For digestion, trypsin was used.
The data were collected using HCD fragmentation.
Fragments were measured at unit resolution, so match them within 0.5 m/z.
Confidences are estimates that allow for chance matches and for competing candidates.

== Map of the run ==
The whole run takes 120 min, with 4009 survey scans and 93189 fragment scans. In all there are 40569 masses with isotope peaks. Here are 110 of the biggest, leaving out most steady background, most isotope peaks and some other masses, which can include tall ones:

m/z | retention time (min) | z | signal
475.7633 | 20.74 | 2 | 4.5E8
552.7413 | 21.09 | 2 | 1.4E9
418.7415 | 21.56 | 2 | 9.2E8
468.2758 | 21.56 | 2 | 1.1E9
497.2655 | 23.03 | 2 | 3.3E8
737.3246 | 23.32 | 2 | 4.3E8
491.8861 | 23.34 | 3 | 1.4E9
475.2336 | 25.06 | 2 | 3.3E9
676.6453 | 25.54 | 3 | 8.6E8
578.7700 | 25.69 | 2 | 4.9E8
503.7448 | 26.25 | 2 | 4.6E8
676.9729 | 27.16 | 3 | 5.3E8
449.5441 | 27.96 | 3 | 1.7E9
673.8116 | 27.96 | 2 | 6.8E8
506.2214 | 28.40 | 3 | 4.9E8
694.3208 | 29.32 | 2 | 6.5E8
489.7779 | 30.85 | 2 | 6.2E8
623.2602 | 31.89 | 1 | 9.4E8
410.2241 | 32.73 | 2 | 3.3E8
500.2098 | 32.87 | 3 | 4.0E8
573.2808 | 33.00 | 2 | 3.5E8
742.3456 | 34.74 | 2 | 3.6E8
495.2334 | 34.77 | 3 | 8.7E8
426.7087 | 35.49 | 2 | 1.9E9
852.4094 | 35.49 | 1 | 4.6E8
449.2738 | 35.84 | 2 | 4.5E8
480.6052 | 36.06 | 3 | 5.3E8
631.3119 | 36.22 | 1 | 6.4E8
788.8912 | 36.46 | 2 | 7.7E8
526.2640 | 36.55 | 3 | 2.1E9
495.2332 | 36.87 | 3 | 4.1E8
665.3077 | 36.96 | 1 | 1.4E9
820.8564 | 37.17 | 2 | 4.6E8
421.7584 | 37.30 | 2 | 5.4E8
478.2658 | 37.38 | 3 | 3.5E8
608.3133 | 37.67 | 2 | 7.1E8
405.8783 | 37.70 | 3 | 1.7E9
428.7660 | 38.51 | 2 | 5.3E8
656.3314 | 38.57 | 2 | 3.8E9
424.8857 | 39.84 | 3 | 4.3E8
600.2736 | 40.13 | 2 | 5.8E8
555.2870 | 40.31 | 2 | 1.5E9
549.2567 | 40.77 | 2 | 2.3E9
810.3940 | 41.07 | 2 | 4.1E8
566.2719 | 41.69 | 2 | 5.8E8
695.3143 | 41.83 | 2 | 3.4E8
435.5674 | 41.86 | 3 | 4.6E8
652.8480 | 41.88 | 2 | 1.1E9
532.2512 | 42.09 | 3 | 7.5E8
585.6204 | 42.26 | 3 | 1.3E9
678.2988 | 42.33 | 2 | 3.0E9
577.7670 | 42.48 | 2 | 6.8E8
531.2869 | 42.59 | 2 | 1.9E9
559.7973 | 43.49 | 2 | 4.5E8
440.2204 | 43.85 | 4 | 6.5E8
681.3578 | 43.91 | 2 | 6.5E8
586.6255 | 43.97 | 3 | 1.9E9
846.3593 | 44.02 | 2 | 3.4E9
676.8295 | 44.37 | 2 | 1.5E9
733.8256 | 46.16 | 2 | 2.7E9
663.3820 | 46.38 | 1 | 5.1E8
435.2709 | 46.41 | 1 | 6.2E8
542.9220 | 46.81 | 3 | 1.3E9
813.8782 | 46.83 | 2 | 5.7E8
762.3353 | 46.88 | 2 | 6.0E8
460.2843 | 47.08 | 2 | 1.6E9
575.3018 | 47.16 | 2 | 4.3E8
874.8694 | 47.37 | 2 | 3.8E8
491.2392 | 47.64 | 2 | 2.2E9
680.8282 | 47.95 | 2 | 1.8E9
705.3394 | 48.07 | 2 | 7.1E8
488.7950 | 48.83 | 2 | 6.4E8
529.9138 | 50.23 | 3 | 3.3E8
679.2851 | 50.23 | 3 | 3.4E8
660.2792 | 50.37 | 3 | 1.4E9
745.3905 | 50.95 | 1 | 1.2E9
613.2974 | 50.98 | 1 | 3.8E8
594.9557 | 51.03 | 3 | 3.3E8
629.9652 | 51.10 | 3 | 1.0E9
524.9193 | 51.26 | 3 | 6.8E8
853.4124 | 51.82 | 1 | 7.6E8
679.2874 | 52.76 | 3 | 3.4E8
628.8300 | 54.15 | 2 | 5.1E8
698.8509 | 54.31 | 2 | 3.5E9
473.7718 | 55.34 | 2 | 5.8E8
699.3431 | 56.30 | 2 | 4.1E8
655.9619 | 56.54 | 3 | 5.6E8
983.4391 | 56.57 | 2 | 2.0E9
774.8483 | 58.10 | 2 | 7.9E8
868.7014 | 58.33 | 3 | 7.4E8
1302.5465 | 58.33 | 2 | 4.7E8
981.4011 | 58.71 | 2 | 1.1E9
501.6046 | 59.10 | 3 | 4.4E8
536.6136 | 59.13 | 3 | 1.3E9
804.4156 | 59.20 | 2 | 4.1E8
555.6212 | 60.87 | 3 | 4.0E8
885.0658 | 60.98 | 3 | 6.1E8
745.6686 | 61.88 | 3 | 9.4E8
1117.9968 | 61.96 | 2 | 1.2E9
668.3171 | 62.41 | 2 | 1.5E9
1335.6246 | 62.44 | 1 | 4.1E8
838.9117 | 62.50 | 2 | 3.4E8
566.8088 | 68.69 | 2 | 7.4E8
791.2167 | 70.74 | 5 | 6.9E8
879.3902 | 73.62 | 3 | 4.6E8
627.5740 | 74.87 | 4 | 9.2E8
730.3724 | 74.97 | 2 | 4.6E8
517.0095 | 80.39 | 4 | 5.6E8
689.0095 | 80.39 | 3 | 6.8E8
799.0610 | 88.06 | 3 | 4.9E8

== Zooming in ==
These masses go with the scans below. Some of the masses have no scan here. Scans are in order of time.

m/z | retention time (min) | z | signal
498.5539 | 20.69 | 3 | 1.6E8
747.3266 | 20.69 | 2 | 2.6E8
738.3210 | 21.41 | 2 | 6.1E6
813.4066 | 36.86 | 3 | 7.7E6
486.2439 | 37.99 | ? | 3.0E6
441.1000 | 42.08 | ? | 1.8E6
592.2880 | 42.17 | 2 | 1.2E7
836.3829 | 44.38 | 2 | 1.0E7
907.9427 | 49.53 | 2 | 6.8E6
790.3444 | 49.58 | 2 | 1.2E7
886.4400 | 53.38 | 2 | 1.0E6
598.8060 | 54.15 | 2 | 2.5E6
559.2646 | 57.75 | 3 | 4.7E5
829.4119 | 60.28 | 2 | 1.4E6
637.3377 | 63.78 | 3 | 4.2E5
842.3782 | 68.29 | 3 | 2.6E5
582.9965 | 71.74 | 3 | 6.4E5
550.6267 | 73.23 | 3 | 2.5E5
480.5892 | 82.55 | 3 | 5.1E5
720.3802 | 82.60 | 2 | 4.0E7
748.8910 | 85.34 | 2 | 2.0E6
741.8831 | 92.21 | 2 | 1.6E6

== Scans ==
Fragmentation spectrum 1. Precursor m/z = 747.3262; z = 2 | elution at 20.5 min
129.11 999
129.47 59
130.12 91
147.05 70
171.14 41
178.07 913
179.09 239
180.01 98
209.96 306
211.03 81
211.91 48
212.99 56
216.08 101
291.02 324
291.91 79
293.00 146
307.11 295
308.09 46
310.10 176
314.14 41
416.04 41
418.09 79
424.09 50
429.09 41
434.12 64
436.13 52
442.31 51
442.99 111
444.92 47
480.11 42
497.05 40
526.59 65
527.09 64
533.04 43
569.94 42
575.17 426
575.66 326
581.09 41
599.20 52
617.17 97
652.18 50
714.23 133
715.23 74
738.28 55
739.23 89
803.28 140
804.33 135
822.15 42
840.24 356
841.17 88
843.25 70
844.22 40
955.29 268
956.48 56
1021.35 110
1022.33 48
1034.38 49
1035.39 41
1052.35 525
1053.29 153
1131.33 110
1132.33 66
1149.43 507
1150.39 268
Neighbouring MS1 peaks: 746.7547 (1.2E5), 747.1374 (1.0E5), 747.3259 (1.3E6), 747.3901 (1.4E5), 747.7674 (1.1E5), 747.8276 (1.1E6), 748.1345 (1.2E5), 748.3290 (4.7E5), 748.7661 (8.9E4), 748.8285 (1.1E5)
Candidates, best first:
1. ESKPPDTSTDEC(cam)K: secure, 99%
Fragment assignments:
ion	m/z
y(1)-H2O	129.11
y(1)	147.05
y(2)	307.11
y(3)-H2O	418.09
b(4)-H2O	424.09
y(3)	436.13
b(4)	442.31
y(9)++	526.59
y(4)-H2O	533.04
y(10)++	575.17
y(5)	652.18
y(6)	739.23
y(7)	840.24
y(7) isotope	841.17
y(8)	955.29
y(8) isotope	956.48
y(9)-H2O	1034.38
y(9)	1052.35
y(9) isotope	1053.29
y(10)-H2O	1131.33
y(10)	1149.43
y(10) isotope	1150.39

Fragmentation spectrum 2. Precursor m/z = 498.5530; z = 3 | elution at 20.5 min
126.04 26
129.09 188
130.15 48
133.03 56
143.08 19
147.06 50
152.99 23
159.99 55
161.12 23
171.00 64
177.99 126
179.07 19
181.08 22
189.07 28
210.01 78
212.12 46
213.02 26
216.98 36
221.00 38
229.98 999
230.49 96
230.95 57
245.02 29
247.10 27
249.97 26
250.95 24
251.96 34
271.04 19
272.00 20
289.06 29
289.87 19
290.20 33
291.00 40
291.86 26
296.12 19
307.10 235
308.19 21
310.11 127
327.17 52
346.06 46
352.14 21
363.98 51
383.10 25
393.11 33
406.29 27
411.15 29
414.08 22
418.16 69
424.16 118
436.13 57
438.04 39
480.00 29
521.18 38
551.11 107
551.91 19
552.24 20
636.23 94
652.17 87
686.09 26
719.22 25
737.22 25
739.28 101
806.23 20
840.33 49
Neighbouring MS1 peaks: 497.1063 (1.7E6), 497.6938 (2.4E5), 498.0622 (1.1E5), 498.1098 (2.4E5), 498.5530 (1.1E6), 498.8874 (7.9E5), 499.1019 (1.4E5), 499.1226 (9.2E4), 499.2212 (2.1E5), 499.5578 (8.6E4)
The same neutral mass as scan 1, at another charge and at about the same time. Recurring here: scan 1's y(1), y(2), y(3), y(5), y(6) and y(7).
Candidates, best first:
1. ESKPPDTSTDEC(cam)K: secure, 99%
Fragment assignments:
ion	m/z
y(1)-H2O	129.09
y(1)	147.06
a(2)	189.07
b(2)	216.98
y(2)-H2O	289.06
y(2)	307.10
y(3)-H2O	418.16
b(4)-H2O	424.16
y(3)	436.13
y(4)	551.11
y(4) isotope	551.91
b(6)-H2O	636.23
y(5)	652.17
y(6)	739.28
y(7)	840.33

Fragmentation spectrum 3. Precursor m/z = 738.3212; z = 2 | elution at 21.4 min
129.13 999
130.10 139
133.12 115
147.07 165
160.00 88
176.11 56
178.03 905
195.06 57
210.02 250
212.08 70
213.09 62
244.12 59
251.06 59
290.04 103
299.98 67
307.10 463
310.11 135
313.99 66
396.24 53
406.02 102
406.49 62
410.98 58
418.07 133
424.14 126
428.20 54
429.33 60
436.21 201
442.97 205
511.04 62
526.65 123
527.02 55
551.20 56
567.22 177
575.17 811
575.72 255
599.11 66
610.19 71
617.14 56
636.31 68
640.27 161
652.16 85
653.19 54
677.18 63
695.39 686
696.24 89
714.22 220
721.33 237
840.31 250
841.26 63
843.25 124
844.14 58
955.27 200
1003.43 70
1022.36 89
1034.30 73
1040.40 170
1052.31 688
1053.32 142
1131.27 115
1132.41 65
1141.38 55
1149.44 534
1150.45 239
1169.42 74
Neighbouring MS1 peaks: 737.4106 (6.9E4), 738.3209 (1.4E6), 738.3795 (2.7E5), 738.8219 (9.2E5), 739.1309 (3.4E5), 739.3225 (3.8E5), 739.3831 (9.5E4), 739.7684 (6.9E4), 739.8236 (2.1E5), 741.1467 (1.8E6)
Compared with scan 2, the neutral mass is about 18.01 Da lighter. Recurring here: that scan's y(1), y(2), y(3), y(4), y(5) and y(7).
Candidates, best first:
1. E(-h2o)SKPPDTSTDEC(cam)K: favoured, 70%
2. ES(-h2o)KPPDTSTDEC(cam)K: outside chance, 15%
Same sequence; the site is what is uncertain.
Fragment assignments (best match):
ion	m/z
y(1)-H2O	129.13
y(1)	147.07
y(2)-NH3	290.04
y(2)	307.10
b(3)-NH3	310.11
a(4)	396.24
y(3)-H2O	418.07
b(4)	424.14
y(3)	436.21
y(9)++	526.65
y(4)	551.20
y(10)++	575.17
b(6)	636.31
y(5)	652.16
y(6)-H2O	721.33
y(7)	840.31
y(7) isotope	841.26
y(8)	955.27
b(10)-H2O	1022.36
y(9)-H2O	1034.30
b(10)	1040.40
y(9)	1052.31
y(9) isotope	1053.32
a(11)	1141.38
y(10)	1149.44
y(10) isotope	1150.45
b(11)	1169.42

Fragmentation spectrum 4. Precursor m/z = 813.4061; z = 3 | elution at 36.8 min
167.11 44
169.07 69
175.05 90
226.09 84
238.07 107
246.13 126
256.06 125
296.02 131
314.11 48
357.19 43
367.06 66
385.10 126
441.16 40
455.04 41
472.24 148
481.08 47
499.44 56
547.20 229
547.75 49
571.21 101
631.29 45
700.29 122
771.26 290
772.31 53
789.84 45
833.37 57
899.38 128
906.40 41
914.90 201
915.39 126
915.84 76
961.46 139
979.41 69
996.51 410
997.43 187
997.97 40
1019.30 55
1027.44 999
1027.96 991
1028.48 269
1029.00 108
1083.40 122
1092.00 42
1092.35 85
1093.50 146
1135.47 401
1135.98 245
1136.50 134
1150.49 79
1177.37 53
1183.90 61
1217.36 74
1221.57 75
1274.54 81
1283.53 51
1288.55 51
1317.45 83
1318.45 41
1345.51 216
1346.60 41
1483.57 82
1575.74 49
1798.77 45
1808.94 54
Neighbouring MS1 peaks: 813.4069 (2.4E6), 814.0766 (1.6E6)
Candidates, best first:
1. APSEPQPRPQEAGPPQAEVPEAR: secure, 99%
Fragment assignments:
ion	m/z
b(2)	169.07
y(1)	175.05
b(3)-H2O	238.07
y(2)	246.13
b(3)	256.06
b(4)-H2O	367.06
b(4)	385.10
y(4)	472.24
y(10)++	547.20
y(5)	571.21
y(6)	700.29
y(7)	771.26
y(7) isotope	772.31
y(22)+++	789.84
y(8)	899.38
y(17)++	914.90
y(9)	996.51
y(9) isotope	997.43
y(19)++	1027.44
y(20)-NH3++ or y(20)-H2O++	1083.40
y(20)++	1092.35
y(10)	1093.50
y(21)++	1135.47
y(11)	1150.49
y(22)++	1183.90
y(12)	1221.57
b(12)	1288.55
b(13)	1345.51
b(13) isotope	1346.60
y(15)	1575.74

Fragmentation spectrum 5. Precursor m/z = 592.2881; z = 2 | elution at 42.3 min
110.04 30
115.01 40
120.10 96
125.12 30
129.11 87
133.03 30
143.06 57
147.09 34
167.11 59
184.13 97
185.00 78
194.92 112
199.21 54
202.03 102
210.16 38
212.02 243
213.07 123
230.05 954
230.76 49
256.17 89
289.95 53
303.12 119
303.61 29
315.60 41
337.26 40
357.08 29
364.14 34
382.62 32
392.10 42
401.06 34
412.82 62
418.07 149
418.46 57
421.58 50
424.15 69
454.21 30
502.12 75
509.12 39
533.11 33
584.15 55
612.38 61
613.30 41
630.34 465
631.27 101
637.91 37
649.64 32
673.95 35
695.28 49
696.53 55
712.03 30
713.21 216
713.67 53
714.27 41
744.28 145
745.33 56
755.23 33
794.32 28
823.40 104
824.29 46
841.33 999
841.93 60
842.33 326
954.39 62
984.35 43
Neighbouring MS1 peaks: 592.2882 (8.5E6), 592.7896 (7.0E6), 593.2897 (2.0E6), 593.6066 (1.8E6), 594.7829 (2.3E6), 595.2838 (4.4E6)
Candidates, best first:
1. DNLPNPDDRK: secure, 99%
Fragment assignments:
ion	m/z
y(1)-H2O	129.11
y(1)	147.09
a(2)	202.03
b(2)-H2O	212.02
b(2)	230.05
y(2)	303.12
y(5)++	315.60
y(3)-NH3	401.06
y(3)	418.07
y(4)	533.11
y(5)	630.34
y(5) isotope	631.27
y(6)	744.28
y(6) isotope	745.33
y(7)-H2O	823.40
y(7)	841.33
y(8)	954.39

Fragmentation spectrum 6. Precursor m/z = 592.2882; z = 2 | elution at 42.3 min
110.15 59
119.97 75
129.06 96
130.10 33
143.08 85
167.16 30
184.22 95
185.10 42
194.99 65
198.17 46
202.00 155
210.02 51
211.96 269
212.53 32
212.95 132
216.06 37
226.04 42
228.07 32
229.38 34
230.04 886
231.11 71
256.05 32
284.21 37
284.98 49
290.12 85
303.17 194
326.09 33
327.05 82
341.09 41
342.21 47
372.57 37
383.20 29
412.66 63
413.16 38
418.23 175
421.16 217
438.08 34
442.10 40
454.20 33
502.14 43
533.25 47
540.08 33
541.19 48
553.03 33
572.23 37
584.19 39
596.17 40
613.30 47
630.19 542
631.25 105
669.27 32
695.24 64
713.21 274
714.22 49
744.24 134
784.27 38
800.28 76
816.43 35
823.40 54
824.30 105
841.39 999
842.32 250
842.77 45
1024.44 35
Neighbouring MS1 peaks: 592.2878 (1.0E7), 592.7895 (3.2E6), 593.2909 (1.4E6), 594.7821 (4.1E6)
The same precursor as scan 5 and at about the same time. Shared peaks include that scan's b(2), y(2), y(3), y(4), y(5), y(6) and y(7).
Candidates, best first:
1. DNLPNPDDRK: secure, 99%
Fragment assignments:
ion	m/z
y(1)-H2O	129.06
a(2)	202.00
b(2)-H2O	211.96
b(2)	230.04
y(2)	303.17
b(3)-NH3	326.09
y(3)	418.23
y(7)++	421.16
y(4)	533.25
y(5)-NH3	613.30
y(5)	630.19
y(5) isotope	631.25
y(6)	744.24
y(7)-H2O	823.40
y(7)-NH3	824.30
y(7)	841.39
y(7) isotope	842.32

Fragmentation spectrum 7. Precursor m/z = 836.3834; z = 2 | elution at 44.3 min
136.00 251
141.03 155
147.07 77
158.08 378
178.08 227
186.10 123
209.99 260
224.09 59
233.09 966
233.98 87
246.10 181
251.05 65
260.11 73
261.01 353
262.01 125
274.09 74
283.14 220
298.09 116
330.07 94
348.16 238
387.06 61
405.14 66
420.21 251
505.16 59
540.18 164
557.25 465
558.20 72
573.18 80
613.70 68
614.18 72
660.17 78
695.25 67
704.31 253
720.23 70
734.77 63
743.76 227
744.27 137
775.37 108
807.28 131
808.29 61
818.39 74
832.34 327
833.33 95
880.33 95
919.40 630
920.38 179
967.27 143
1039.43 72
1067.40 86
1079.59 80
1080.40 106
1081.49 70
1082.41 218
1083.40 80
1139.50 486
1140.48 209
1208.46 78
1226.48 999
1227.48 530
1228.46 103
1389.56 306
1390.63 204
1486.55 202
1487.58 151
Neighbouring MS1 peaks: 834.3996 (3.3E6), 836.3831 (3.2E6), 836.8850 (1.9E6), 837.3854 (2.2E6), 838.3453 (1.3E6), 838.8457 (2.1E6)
Candidates, best first:
1. NAPYSGYSGAFHC(cam)LK: secure, 99%
Fragment assignments:
ion	m/z
Y immonium	136.00
y(1)	147.07
a(2)	158.08
b(2)	186.10
y(2)	260.11
b(3)	283.14
y(3)	420.21
a(5)	505.16
y(4)-NH3	540.18
y(4)	557.25
y(4) isotope	558.20
b(6)-NH3	573.18
y(11)++	613.70
y(12)++	695.25
y(5)	704.31
y(13)-H2O++	734.77
y(13)++	743.76
y(6)	775.37
y(7)	832.34
y(7) isotope	833.33
b(9)-NH3	880.33
y(8)	919.40
y(8) isotope	920.38
y(9)	1082.41
y(9) isotope	1083.40
y(10)	1139.50
y(10) isotope	1140.48
y(11)-H2O	1208.46
y(11)	1226.48
y(11) isotope	1227.48
y(12)	1389.56
y(12) isotope	1390.63
y(13)	1486.55
y(13) isotope	1487.58

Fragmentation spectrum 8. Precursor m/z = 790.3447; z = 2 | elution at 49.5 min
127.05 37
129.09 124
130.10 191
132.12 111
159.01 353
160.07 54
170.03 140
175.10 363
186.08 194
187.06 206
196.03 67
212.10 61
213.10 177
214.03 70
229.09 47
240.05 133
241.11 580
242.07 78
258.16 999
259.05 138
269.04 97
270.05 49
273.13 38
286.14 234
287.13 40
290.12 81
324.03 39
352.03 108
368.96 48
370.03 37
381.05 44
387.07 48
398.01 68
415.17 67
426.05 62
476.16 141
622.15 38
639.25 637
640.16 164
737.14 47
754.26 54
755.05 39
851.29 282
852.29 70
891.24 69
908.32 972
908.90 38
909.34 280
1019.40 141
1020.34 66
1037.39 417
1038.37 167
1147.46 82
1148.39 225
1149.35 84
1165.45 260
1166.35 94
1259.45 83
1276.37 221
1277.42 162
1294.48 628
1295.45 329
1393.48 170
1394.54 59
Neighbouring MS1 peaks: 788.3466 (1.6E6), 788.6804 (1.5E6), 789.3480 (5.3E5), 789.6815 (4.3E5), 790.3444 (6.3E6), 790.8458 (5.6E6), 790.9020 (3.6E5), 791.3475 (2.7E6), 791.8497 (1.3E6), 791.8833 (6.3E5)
Candidates, best first:
1. WVEQEGPDYWDR: secure, 99%
Fragment assignments:
ion	m/z
y(1)	175.10
a(2)	258.16
b(2)-NH3	269.04
y(2)-NH3	273.13
b(2)	286.14
y(2)	290.12
a(3)	387.07
b(3)	415.17
y(6)++	426.05
y(3)	476.16
y(4)-NH3	622.15
y(4)	639.25
y(4) isotope	640.16
y(5)	754.26
y(6)	851.29
y(6) isotope	852.29
y(7)-NH3	891.24
y(7)	908.32
y(8)-H2O	1019.40
y(8)	1037.39
y(8) isotope	1038.37
y(9)-H2O	1147.46
y(9)-NH3	1148.39
y(9)-NH3 isotope	1149.35
y(9)	1165.45
y(9) isotope	1166.35
y(10)	1294.48
y(10) isotope	1295.45
y(11)	1393.48
y(11) isotope	1394.54

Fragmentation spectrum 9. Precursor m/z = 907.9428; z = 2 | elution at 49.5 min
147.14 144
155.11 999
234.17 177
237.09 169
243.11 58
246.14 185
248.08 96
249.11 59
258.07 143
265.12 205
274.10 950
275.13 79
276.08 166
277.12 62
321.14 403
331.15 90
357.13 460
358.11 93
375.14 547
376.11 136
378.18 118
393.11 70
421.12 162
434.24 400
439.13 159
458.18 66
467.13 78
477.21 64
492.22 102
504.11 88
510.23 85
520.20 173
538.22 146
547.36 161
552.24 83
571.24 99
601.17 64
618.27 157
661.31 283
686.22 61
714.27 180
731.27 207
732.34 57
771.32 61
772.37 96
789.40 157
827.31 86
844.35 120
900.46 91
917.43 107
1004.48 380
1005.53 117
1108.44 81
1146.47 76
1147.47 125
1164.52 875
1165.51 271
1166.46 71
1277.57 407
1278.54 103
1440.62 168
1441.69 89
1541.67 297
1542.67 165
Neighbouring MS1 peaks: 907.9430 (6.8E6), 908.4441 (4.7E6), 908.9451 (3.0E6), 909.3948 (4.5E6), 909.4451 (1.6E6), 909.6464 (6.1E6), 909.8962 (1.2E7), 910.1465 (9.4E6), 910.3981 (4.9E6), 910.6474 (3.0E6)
Candidates, best first:
1. (carb)-VMTYIC(cam)SQQNILSSK: favoured, 80%
Fragment assignments:
ion	m/z
y(1)	147.14
y(2)	234.17
a(2)	246.14
b(2)	274.10
y(3)	321.14
b(3)-H2O	357.13
b(3)-H2O isotope	358.11
b(3)	375.14
b(3) isotope	376.11
y(4)	434.24
a(4)	510.23
b(4)-H2O	520.20
b(4)	538.22
y(5)	547.36
y(6)	661.31
y(7)-NH3	772.37
y(7)	789.40
y(8)-NH3	900.46
y(8)	917.43
y(9)	1004.48
y(9) isotope	1005.53
y(10)-H2O	1146.47
y(10)-NH3	1147.47
y(10)	1164.52
y(10) isotope	1165.51
y(11)	1277.57
y(11) isotope	1278.54
y(12)	1440.62
y(12) isotope	1441.69
y(13)	1541.67
y(13) isotope	1542.67

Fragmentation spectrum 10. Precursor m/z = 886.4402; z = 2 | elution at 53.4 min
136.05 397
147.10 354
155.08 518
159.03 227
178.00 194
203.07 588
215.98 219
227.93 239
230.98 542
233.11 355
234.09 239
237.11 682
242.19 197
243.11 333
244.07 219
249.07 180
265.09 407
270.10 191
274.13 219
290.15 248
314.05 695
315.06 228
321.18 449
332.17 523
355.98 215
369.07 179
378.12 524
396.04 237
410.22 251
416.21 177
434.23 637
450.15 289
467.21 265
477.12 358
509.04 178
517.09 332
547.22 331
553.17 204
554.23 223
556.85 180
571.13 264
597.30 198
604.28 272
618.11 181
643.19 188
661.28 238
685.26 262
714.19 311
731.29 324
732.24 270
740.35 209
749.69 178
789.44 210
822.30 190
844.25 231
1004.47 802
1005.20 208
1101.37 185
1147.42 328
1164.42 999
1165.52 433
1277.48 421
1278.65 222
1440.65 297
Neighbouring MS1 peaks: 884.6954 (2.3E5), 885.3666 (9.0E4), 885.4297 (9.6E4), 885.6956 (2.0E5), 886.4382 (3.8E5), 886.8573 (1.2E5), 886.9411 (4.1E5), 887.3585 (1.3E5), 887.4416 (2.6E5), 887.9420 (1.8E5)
Candidates, best first:
1. VMTYIC(cam)SQQNILSSK: secure, 99%
Fragment assignments:
ion	m/z
Y immonium	136.05
y(1)	147.10
a(2)	203.07
y(2)-H2O	215.98
b(2)	230.98
b(3)-H2O	314.05
y(3)	321.18
b(3)	332.17
y(4)-H2O	416.21
y(4)	434.23
a(4)	467.21
b(4)-H2O	477.12
y(5)	547.22
y(6)	661.28
a(6)	740.35
y(7)	789.44
y(9)	1004.47
y(10)	1164.42
y(10) isotope	1165.52
y(11)	1277.48
y(11) isotope	1278.65
y(12)	1440.65

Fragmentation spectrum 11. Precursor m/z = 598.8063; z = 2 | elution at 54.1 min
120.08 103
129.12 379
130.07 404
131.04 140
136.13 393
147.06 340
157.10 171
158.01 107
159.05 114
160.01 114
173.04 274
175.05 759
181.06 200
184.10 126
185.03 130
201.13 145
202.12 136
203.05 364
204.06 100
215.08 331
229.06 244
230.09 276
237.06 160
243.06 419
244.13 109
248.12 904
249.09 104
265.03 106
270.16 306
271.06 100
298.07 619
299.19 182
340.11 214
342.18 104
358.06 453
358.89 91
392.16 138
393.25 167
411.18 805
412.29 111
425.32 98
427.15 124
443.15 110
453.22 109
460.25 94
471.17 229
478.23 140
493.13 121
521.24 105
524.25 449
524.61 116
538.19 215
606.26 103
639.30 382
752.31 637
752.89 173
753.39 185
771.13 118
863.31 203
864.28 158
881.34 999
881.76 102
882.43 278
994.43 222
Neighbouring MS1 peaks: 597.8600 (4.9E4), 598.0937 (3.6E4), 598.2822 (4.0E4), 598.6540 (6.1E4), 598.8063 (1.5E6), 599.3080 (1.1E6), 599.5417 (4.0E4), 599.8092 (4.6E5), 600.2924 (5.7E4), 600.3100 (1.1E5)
Candidates, best first:
1. DSLEIDIYTK: secure, 99%
Fragment assignments:
ion	m/z
y(1)-H2O	129.12
y(1)-NH3	130.07
Y immonium	136.13
y(1)	147.06
a(2)	175.05
b(2)-H2O	185.03
b(2)	203.05
y(2)-H2O	230.09
y(2)	248.12
b(3)-H2O	298.07
y(3)	411.18
y(3) isotope	412.29
b(4)-H2O	427.15
y(4)	524.25
y(5)	639.30
y(6)	752.31
y(7)	881.34
y(8)	994.43

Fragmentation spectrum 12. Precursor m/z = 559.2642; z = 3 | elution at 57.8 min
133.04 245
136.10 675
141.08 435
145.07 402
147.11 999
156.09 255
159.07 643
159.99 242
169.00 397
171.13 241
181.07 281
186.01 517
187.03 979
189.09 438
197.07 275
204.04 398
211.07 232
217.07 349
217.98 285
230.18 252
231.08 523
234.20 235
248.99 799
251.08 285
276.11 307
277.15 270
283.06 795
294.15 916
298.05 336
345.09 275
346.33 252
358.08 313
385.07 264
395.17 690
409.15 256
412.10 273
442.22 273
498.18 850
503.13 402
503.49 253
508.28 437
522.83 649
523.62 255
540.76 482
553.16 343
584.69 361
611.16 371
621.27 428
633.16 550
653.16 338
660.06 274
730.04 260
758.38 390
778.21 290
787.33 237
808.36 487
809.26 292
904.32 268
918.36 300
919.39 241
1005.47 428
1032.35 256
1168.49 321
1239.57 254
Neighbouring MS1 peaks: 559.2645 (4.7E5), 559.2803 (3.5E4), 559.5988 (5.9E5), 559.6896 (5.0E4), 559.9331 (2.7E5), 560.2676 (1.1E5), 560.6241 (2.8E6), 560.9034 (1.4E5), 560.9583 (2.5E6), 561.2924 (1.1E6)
Candidates, best first:
1. (cam)-SSEFYSC(cam)HLITFK: favoured, 80%
2. SSE(cam)FYSC(cam)HLITFK: outside chance, 10%
Same sequence; the site is what is uncertain.
Fragment assignments (best match):
ion	m/z
Y immonium	136.10
b(1)	145.07
y(1)	147.11
b(3)++	181.07
a(2)	204.04
y(2)-H2O	276.11
y(2)	294.15
y(3)	395.17
y(8)++	503.13
y(4)	508.28
precursor-H2O+++	553.16
b(9)++ or y(9)++	584.69
y(5)	621.27
y(6)	758.38
y(7) or b(7)	918.36
y(8)	1005.47
b(9) or y(9)	1168.49

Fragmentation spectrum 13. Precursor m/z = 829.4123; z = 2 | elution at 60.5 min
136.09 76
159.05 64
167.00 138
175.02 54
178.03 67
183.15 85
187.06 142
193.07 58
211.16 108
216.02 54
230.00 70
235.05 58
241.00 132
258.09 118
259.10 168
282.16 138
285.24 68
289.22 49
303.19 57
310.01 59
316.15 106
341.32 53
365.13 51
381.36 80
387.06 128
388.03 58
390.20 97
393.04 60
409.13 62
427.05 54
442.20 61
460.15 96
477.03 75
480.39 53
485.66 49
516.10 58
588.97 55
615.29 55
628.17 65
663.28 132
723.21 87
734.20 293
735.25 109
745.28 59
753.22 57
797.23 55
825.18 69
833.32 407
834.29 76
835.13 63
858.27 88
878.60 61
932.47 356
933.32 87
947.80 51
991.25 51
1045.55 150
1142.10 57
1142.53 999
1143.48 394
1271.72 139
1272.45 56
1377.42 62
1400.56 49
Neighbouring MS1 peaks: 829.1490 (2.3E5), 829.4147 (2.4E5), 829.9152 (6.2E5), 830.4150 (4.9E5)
Candidates, best first:
1. AGEEEPLVVAWSTNR: secure, 99%
Fragment assignments:
ion	m/z
W immonium	159.05
y(1)	175.02
a(3)	230.00
b(3)	258.09
y(2)	289.22
b(4)	387.06
y(3)	390.20
y(4)-NH3	460.15
b(5)	516.10
y(5)	663.28
y(6)	734.20
y(6) isotope	735.25
y(7)	833.32
y(7) isotope	834.29
y(8)	932.47
y(8) isotope	933.32
y(9)	1045.55
y(10)	1142.53
y(10) isotope	1143.48
y(11)	1271.72
y(12)	1400.56

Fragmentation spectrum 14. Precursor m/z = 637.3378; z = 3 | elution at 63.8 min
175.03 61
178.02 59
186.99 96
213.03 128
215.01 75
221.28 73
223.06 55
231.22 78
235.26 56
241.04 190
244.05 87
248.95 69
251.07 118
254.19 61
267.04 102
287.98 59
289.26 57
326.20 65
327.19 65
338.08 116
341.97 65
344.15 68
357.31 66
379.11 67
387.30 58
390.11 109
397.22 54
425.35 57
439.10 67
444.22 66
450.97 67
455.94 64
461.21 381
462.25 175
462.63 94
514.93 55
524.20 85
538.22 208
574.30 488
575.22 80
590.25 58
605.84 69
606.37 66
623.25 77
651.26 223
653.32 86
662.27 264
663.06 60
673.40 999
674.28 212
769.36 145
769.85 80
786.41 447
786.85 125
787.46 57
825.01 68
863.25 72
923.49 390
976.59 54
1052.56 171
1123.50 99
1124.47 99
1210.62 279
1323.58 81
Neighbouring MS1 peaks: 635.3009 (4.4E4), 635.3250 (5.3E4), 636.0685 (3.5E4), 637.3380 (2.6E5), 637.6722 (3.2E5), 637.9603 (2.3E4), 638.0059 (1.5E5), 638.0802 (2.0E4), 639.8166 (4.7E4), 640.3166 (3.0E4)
Candidates, best first:
1. GGEETLLSAEHIVIATGGR: secure, 99%
Fragment assignments:
ion	m/z
y(1)	175.03
b(4)++	186.99
y(2)-NH3	215.01
y(5)++	231.22
b(3)	244.05
y(3)	289.26
y(4)	390.11
y(5)-NH3	444.22
y(5)	461.21
y(9)++	462.63
y(6)	574.30
y(6) isotope	575.22
y(12)++	605.84
y(13)-H2O++	653.32
y(13)++	662.27
y(7)	673.40
y(7) isotope	674.28
y(15)++	769.85
y(8)	786.41
y(16)-H2O++	825.01
y(9)	923.49
y(10)	1052.56
y(11)	1123.50
y(12)	1210.62
y(13)	1323.58

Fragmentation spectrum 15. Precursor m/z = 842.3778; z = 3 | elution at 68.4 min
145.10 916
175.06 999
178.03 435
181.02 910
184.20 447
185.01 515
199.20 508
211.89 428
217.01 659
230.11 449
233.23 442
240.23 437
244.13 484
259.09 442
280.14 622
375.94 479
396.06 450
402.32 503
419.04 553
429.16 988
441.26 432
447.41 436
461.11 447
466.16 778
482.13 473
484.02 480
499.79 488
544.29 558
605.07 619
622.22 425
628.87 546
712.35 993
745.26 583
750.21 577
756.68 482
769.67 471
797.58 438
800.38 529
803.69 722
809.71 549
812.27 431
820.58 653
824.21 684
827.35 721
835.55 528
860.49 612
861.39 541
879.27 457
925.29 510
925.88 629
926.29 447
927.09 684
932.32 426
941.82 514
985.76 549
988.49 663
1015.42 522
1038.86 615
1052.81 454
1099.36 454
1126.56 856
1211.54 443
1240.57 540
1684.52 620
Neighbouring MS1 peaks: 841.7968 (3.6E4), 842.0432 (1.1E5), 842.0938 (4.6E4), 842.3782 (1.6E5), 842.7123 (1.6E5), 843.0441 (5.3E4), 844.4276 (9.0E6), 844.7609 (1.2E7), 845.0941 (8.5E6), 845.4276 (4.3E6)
Candidates, best first:
1. TSRHSSGGGGGGAGGGGGSMGGGGSGFISGR as its M+2 isotope: uncertain, 45%
Fragment assignments:
ion	m/z
y(1)	175.06
b(4)	482.13
b(12)++	499.79
y(21)++	820.58
b(9)	827.35
b(14)	1126.56
y(30)++	1211.54
b(16)	1240.57

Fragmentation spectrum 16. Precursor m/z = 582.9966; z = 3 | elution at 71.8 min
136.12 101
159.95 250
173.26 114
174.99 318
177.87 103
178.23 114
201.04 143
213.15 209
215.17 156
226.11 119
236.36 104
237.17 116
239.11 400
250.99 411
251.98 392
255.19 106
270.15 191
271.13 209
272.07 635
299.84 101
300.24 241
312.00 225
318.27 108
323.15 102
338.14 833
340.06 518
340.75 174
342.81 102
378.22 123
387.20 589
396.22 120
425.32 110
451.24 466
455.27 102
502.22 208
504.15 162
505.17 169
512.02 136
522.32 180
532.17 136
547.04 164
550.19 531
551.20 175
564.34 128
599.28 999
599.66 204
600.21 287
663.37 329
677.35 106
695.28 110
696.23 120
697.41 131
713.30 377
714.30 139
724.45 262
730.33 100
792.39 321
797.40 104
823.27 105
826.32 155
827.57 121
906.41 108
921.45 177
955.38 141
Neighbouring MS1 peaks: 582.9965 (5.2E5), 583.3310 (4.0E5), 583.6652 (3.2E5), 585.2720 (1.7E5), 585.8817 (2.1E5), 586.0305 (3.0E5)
Candidates, best first:
1. THVLVLEELNPDVLR: secure, 99%
Fragment assignments:
ion	m/z
y(1)	174.99
b(4)++	226.11
b(2)	239.11
y(2)-H2O	270.15
y(2)-NH3	271.13
y(5)++	300.24
b(3)	338.14
y(3)	387.20
b(4)	451.24
y(4)	502.22
a(5)	522.32
b(5)	550.19
b(5) isotope	551.20
y(5)	599.28
b(6)	663.37
y(6)-H2O	695.28
y(6)	713.30
y(6) isotope	714.30
b(13)++	730.33
b(7)	792.39
y(7)	826.32
b(8)	921.45
y(8)	955.38

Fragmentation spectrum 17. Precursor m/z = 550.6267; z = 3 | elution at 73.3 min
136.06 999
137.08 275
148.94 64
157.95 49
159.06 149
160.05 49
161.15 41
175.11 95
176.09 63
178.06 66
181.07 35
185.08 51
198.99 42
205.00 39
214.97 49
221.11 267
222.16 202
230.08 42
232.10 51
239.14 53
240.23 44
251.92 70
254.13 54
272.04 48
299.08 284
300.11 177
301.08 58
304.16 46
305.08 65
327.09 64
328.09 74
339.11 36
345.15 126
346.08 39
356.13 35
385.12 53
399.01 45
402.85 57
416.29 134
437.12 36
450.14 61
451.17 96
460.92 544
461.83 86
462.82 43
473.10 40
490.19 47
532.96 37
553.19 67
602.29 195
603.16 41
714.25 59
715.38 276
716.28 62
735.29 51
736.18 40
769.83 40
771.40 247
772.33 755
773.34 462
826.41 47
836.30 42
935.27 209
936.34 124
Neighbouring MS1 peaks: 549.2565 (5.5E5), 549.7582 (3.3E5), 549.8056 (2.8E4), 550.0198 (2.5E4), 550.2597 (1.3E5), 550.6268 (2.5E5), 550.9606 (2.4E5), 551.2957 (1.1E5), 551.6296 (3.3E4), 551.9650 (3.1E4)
Candidates, best first:
1. KDAGTFDTVLWAIGR: secure, 99%
Fragment assignments:
ion	m/z
W immonium	159.06
y(1)	175.11
y(2)	232.10
y(3)	345.15
y(4)	416.29
y(5)	602.29
y(5) isotope	603.16
y(6)	715.38
y(6) isotope	716.28
b(7)	735.29
b(8)	836.30
b(9)	935.27
b(9) isotope	936.34

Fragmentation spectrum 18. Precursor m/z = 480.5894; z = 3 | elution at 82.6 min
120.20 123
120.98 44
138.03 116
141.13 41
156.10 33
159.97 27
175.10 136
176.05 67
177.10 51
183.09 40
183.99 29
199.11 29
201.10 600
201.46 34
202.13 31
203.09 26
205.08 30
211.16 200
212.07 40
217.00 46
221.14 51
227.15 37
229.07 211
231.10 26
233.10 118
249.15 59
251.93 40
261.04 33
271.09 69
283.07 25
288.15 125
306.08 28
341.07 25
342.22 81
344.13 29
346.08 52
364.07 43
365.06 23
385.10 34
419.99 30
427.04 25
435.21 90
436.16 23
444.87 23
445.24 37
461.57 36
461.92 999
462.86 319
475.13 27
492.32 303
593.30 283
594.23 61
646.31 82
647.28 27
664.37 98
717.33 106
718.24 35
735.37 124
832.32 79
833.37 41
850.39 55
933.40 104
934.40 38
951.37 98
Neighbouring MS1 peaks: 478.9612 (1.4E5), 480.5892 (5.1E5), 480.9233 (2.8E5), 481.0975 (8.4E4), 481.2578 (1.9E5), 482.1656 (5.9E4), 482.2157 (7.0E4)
Candidates, best first:
1. DLLFTDAATGFLR: secure, 99%
Fragment assignments:
ion	m/z
F immonium	120.20
y(1)	175.10
a(2)	201.10
b(2)-H2O	211.16
b(2)	229.07
y(2)-NH3	271.09
y(2)	288.15
b(3)	342.22
y(3)	435.21
y(3) isotope	436.16
y(4)	492.32
y(5)	593.30
y(5) isotope	594.23
y(6)-H2O	646.31
y(6)	664.37
y(7)-H2O	717.33
y(7)-H2O isotope	718.24
y(7)	735.37
y(8)	850.39
y(9)-H2O	933.40
y(9)	951.37

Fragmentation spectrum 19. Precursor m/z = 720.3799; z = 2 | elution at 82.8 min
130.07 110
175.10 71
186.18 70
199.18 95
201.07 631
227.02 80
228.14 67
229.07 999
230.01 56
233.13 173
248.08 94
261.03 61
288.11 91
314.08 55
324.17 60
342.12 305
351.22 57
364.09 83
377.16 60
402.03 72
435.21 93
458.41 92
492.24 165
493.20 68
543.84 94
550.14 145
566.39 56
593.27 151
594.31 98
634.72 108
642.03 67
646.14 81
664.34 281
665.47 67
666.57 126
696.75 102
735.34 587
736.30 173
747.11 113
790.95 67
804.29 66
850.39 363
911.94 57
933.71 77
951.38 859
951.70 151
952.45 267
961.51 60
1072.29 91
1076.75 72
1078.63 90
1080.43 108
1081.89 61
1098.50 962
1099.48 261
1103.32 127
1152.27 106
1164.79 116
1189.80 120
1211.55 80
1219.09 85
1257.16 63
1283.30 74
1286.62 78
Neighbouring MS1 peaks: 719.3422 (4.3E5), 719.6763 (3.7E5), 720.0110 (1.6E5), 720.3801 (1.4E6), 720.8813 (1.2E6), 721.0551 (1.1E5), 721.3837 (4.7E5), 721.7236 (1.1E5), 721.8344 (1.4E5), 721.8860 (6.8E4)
The same neutral mass as scan 18, in a different charge state and at about the same time. Recurring here: scan 18's y(2), y(3), y(4), y(5), y(6), y(7), y(8) and y(9).
Candidates, best first:
1. DLLFTDAATGFLR: secure, 99%
Fragment assignments:
ion	m/z
y(1)	175.10
a(2)	201.07
b(2)	229.07
y(2)	288.11
a(3)	314.08
b(3)-H2O	324.17
b(3)	342.12
y(3)	435.21
y(4)	492.24
y(4) isotope	493.20
y(5)	593.27
y(6)	664.34
y(6) isotope	665.47
y(7)	735.34
y(7) isotope	736.30
y(8)	850.39
y(9)	951.38
y(10)-H2O	1080.43
y(10)	1098.50
y(10) isotope	1099.48
y(11)	1211.55

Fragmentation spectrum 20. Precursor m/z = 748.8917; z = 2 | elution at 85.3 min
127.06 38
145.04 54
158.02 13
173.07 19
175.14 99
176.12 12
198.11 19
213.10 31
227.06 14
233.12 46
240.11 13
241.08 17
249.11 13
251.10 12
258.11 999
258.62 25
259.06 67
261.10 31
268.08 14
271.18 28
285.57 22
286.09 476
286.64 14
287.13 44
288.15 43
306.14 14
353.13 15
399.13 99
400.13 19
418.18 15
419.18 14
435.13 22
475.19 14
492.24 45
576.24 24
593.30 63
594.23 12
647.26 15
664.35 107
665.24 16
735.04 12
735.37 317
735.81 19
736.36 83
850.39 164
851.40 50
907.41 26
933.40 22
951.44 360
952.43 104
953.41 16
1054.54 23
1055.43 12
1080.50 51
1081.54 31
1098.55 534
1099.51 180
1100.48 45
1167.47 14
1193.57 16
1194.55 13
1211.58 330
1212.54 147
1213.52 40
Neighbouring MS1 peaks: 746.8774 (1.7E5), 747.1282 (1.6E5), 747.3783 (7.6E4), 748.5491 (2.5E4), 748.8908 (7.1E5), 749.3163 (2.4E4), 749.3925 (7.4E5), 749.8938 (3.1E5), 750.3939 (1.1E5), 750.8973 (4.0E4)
Against scan 18, this peptide measures about 57.02 Da heavier. Recurring here: scan 18's y(2), y(3), y(4), y(5), y(6), y(7), y(8) and y(9). Moved by the same mass: that scan's b(2) to 286.09, b(3) to 399.13.
Candidates, best first:
1. (cam)-DLLFTDAATGFLR: favoured, 70%
2. D(cam)LLFTDAATGFLR: outside chance, 20%
Same sequence; the site is what is uncertain.
Fragment assignments (best match):
ion	m/z
a(1)	145.04
y(1)	175.14
a(2)	258.11
y(2)-NH3	271.18
b(2)	286.09
y(2)	288.15
b(3)	399.13
b(3) isotope	400.13
y(3)	435.13
y(4)	492.24
y(5)-NH3	576.24
y(5)	593.30
y(5) isotope	594.23
y(6)	664.35
y(6) isotope	665.24
y(7)	735.37
y(8)	850.39
y(8) isotope	851.40
y(9)-H2O	933.40
y(9)	951.44
y(9) isotope	952.43
y(10)-H2O	1080.50
y(10)	1098.55
y(10) isotope	1099.51
y(11)	1211.58
y(11) isotope	1212.54

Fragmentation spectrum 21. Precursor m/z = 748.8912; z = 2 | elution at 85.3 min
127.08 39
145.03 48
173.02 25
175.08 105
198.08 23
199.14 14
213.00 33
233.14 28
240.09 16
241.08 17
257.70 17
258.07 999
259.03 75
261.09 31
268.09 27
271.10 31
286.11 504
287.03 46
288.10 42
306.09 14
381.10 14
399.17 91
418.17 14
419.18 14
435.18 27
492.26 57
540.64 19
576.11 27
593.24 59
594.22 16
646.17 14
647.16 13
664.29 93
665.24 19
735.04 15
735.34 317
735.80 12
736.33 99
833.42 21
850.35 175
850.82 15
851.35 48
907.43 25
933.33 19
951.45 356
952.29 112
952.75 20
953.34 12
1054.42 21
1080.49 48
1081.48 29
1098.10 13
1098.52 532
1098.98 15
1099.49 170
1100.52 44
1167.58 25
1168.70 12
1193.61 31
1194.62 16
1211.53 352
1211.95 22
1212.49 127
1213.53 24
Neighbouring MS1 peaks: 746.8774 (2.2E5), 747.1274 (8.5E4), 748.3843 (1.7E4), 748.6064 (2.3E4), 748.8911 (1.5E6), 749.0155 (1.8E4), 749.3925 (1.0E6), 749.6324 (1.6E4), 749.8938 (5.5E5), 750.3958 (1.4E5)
Compared with scan 18, the neutral mass is about 57.02 Da heavier. Recurring here: that scan's y(2), y(3), y(4), y(5), y(6), y(7), y(8) and y(9). Moved by the same mass: that scan's b(2) to 286.11, b(3) to 399.17.
Candidates, best first:
1. (cam)-DLLFTDAATGFLR: uncertain, 60%
2. D(cam)LLFTDAATGFLR: outside chance, 30%
Same sequence; the site is what is uncertain.
Fragment assignments (best match):
ion	m/z
a(1)	145.03
b(1)	173.02
y(1)	175.08
a(2)	258.07
b(2)-H2O	268.09
y(2)-NH3	271.10
b(2)	286.11
y(2)	288.10
b(3)	399.17
y(3)	435.18
y(4)	492.26
y(5)	593.24
y(5) isotope	594.22
y(6)	664.29
y(6) isotope	665.24
y(7)	735.34
y(8)	850.35
y(9)	951.45
y(9) isotope	952.29
y(10)-H2O	1080.49
y(10)	1098.52
y(11)-H2O	1193.61
y(11)	1211.53

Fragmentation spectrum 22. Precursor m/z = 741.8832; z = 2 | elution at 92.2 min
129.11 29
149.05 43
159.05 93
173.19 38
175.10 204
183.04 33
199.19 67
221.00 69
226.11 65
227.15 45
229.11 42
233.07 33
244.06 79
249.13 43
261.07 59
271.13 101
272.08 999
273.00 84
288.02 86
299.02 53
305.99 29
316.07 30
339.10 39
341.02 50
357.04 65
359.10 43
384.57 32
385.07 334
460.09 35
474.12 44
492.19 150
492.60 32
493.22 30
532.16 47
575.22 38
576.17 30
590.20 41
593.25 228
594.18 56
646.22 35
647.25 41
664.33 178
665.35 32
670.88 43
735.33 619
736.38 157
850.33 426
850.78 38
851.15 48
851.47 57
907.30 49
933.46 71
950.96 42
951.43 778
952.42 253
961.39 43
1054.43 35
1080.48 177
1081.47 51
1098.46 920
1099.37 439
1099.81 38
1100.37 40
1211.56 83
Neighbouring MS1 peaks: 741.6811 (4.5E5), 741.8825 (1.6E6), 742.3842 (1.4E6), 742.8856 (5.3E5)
Against scan 18, this peptide measures about 43.01 Da heavier. Shared peaks include that scan's y(1), y(2), y(4), y(5), y(6), y(7), y(8) and y(9). Moved by the same mass: that scan's b(2) to 272.08, b(3) to 385.07.
Candidates, best first:
1. (carb)-DLLFTDAATGFLR: probable, 90%
Fragment assignments:
ion	m/z
b(1)	159.05
y(1)	175.10
a(2)	244.06
y(2)-NH3	271.13
b(2)	272.08
y(2)	288.02
a(3)	357.04
b(3)	385.07
y(4)-H2O	474.12
y(4)	492.19
b(4)	532.16
y(5)-H2O	575.22
y(5)	593.25
y(5) isotope	594.18
y(6)-H2O	646.22
y(6)-NH3	647.25
y(6)	664.33
y(6) isotope	665.35
y(7)	735.33
y(7) isotope	736.38
y(8)	850.33
y(9)-H2O	933.46
y(9)	951.43
y(9) isotope	952.42
y(10)-H2O	1080.48
y(10)	1098.46
y(10) isotope	1099.37
y(11)	1211.56

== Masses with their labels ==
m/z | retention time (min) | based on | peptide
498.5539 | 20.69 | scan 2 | ESKPPDTSTDEC(cam)K
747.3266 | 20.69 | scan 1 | ESKPPDTSTDEC(cam)K
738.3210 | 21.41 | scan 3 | E(-h2o)SKPPDTSTDEC(cam)K (site uncertain)
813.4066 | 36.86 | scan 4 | APSEPQPRPQEAGPPQAEVPEAR
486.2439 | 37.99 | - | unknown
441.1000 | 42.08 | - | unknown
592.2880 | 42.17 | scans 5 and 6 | DNLPNPDDRK
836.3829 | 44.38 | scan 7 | NAPYSGYSGAFHC(cam)LK
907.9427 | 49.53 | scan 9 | (carb)-VMTYIC(cam)SQQNILSSK (uncertain)
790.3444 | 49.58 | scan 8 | WVEQEGPDYWDR
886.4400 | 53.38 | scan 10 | VMTYIC(cam)SQQNILSSK
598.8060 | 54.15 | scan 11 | DSLEIDIYTK
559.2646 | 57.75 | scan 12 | (cam)-SSEFYSC(cam)HLITFK (site uncertain)
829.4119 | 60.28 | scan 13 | AGEEEPLVVAWSTNR
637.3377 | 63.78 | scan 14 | GGEETLLSAEHIVIATGGR
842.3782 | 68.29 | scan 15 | TSRHSSGGGGGGAGGGGGSMGGGGSGFISGR as its M+2 isotope (only a guess)
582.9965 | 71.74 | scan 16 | THVLVLEELNPDVLR
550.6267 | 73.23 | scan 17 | KDAGTFDTVLWAIGR
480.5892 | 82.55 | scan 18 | DLLFTDAATGFLR
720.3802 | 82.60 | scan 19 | DLLFTDAATGFLR
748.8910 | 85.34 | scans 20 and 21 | (cam)-DLLFTDAATGFLR (site uncertain)
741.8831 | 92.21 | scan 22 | (carb)-DLLFTDAATGFLR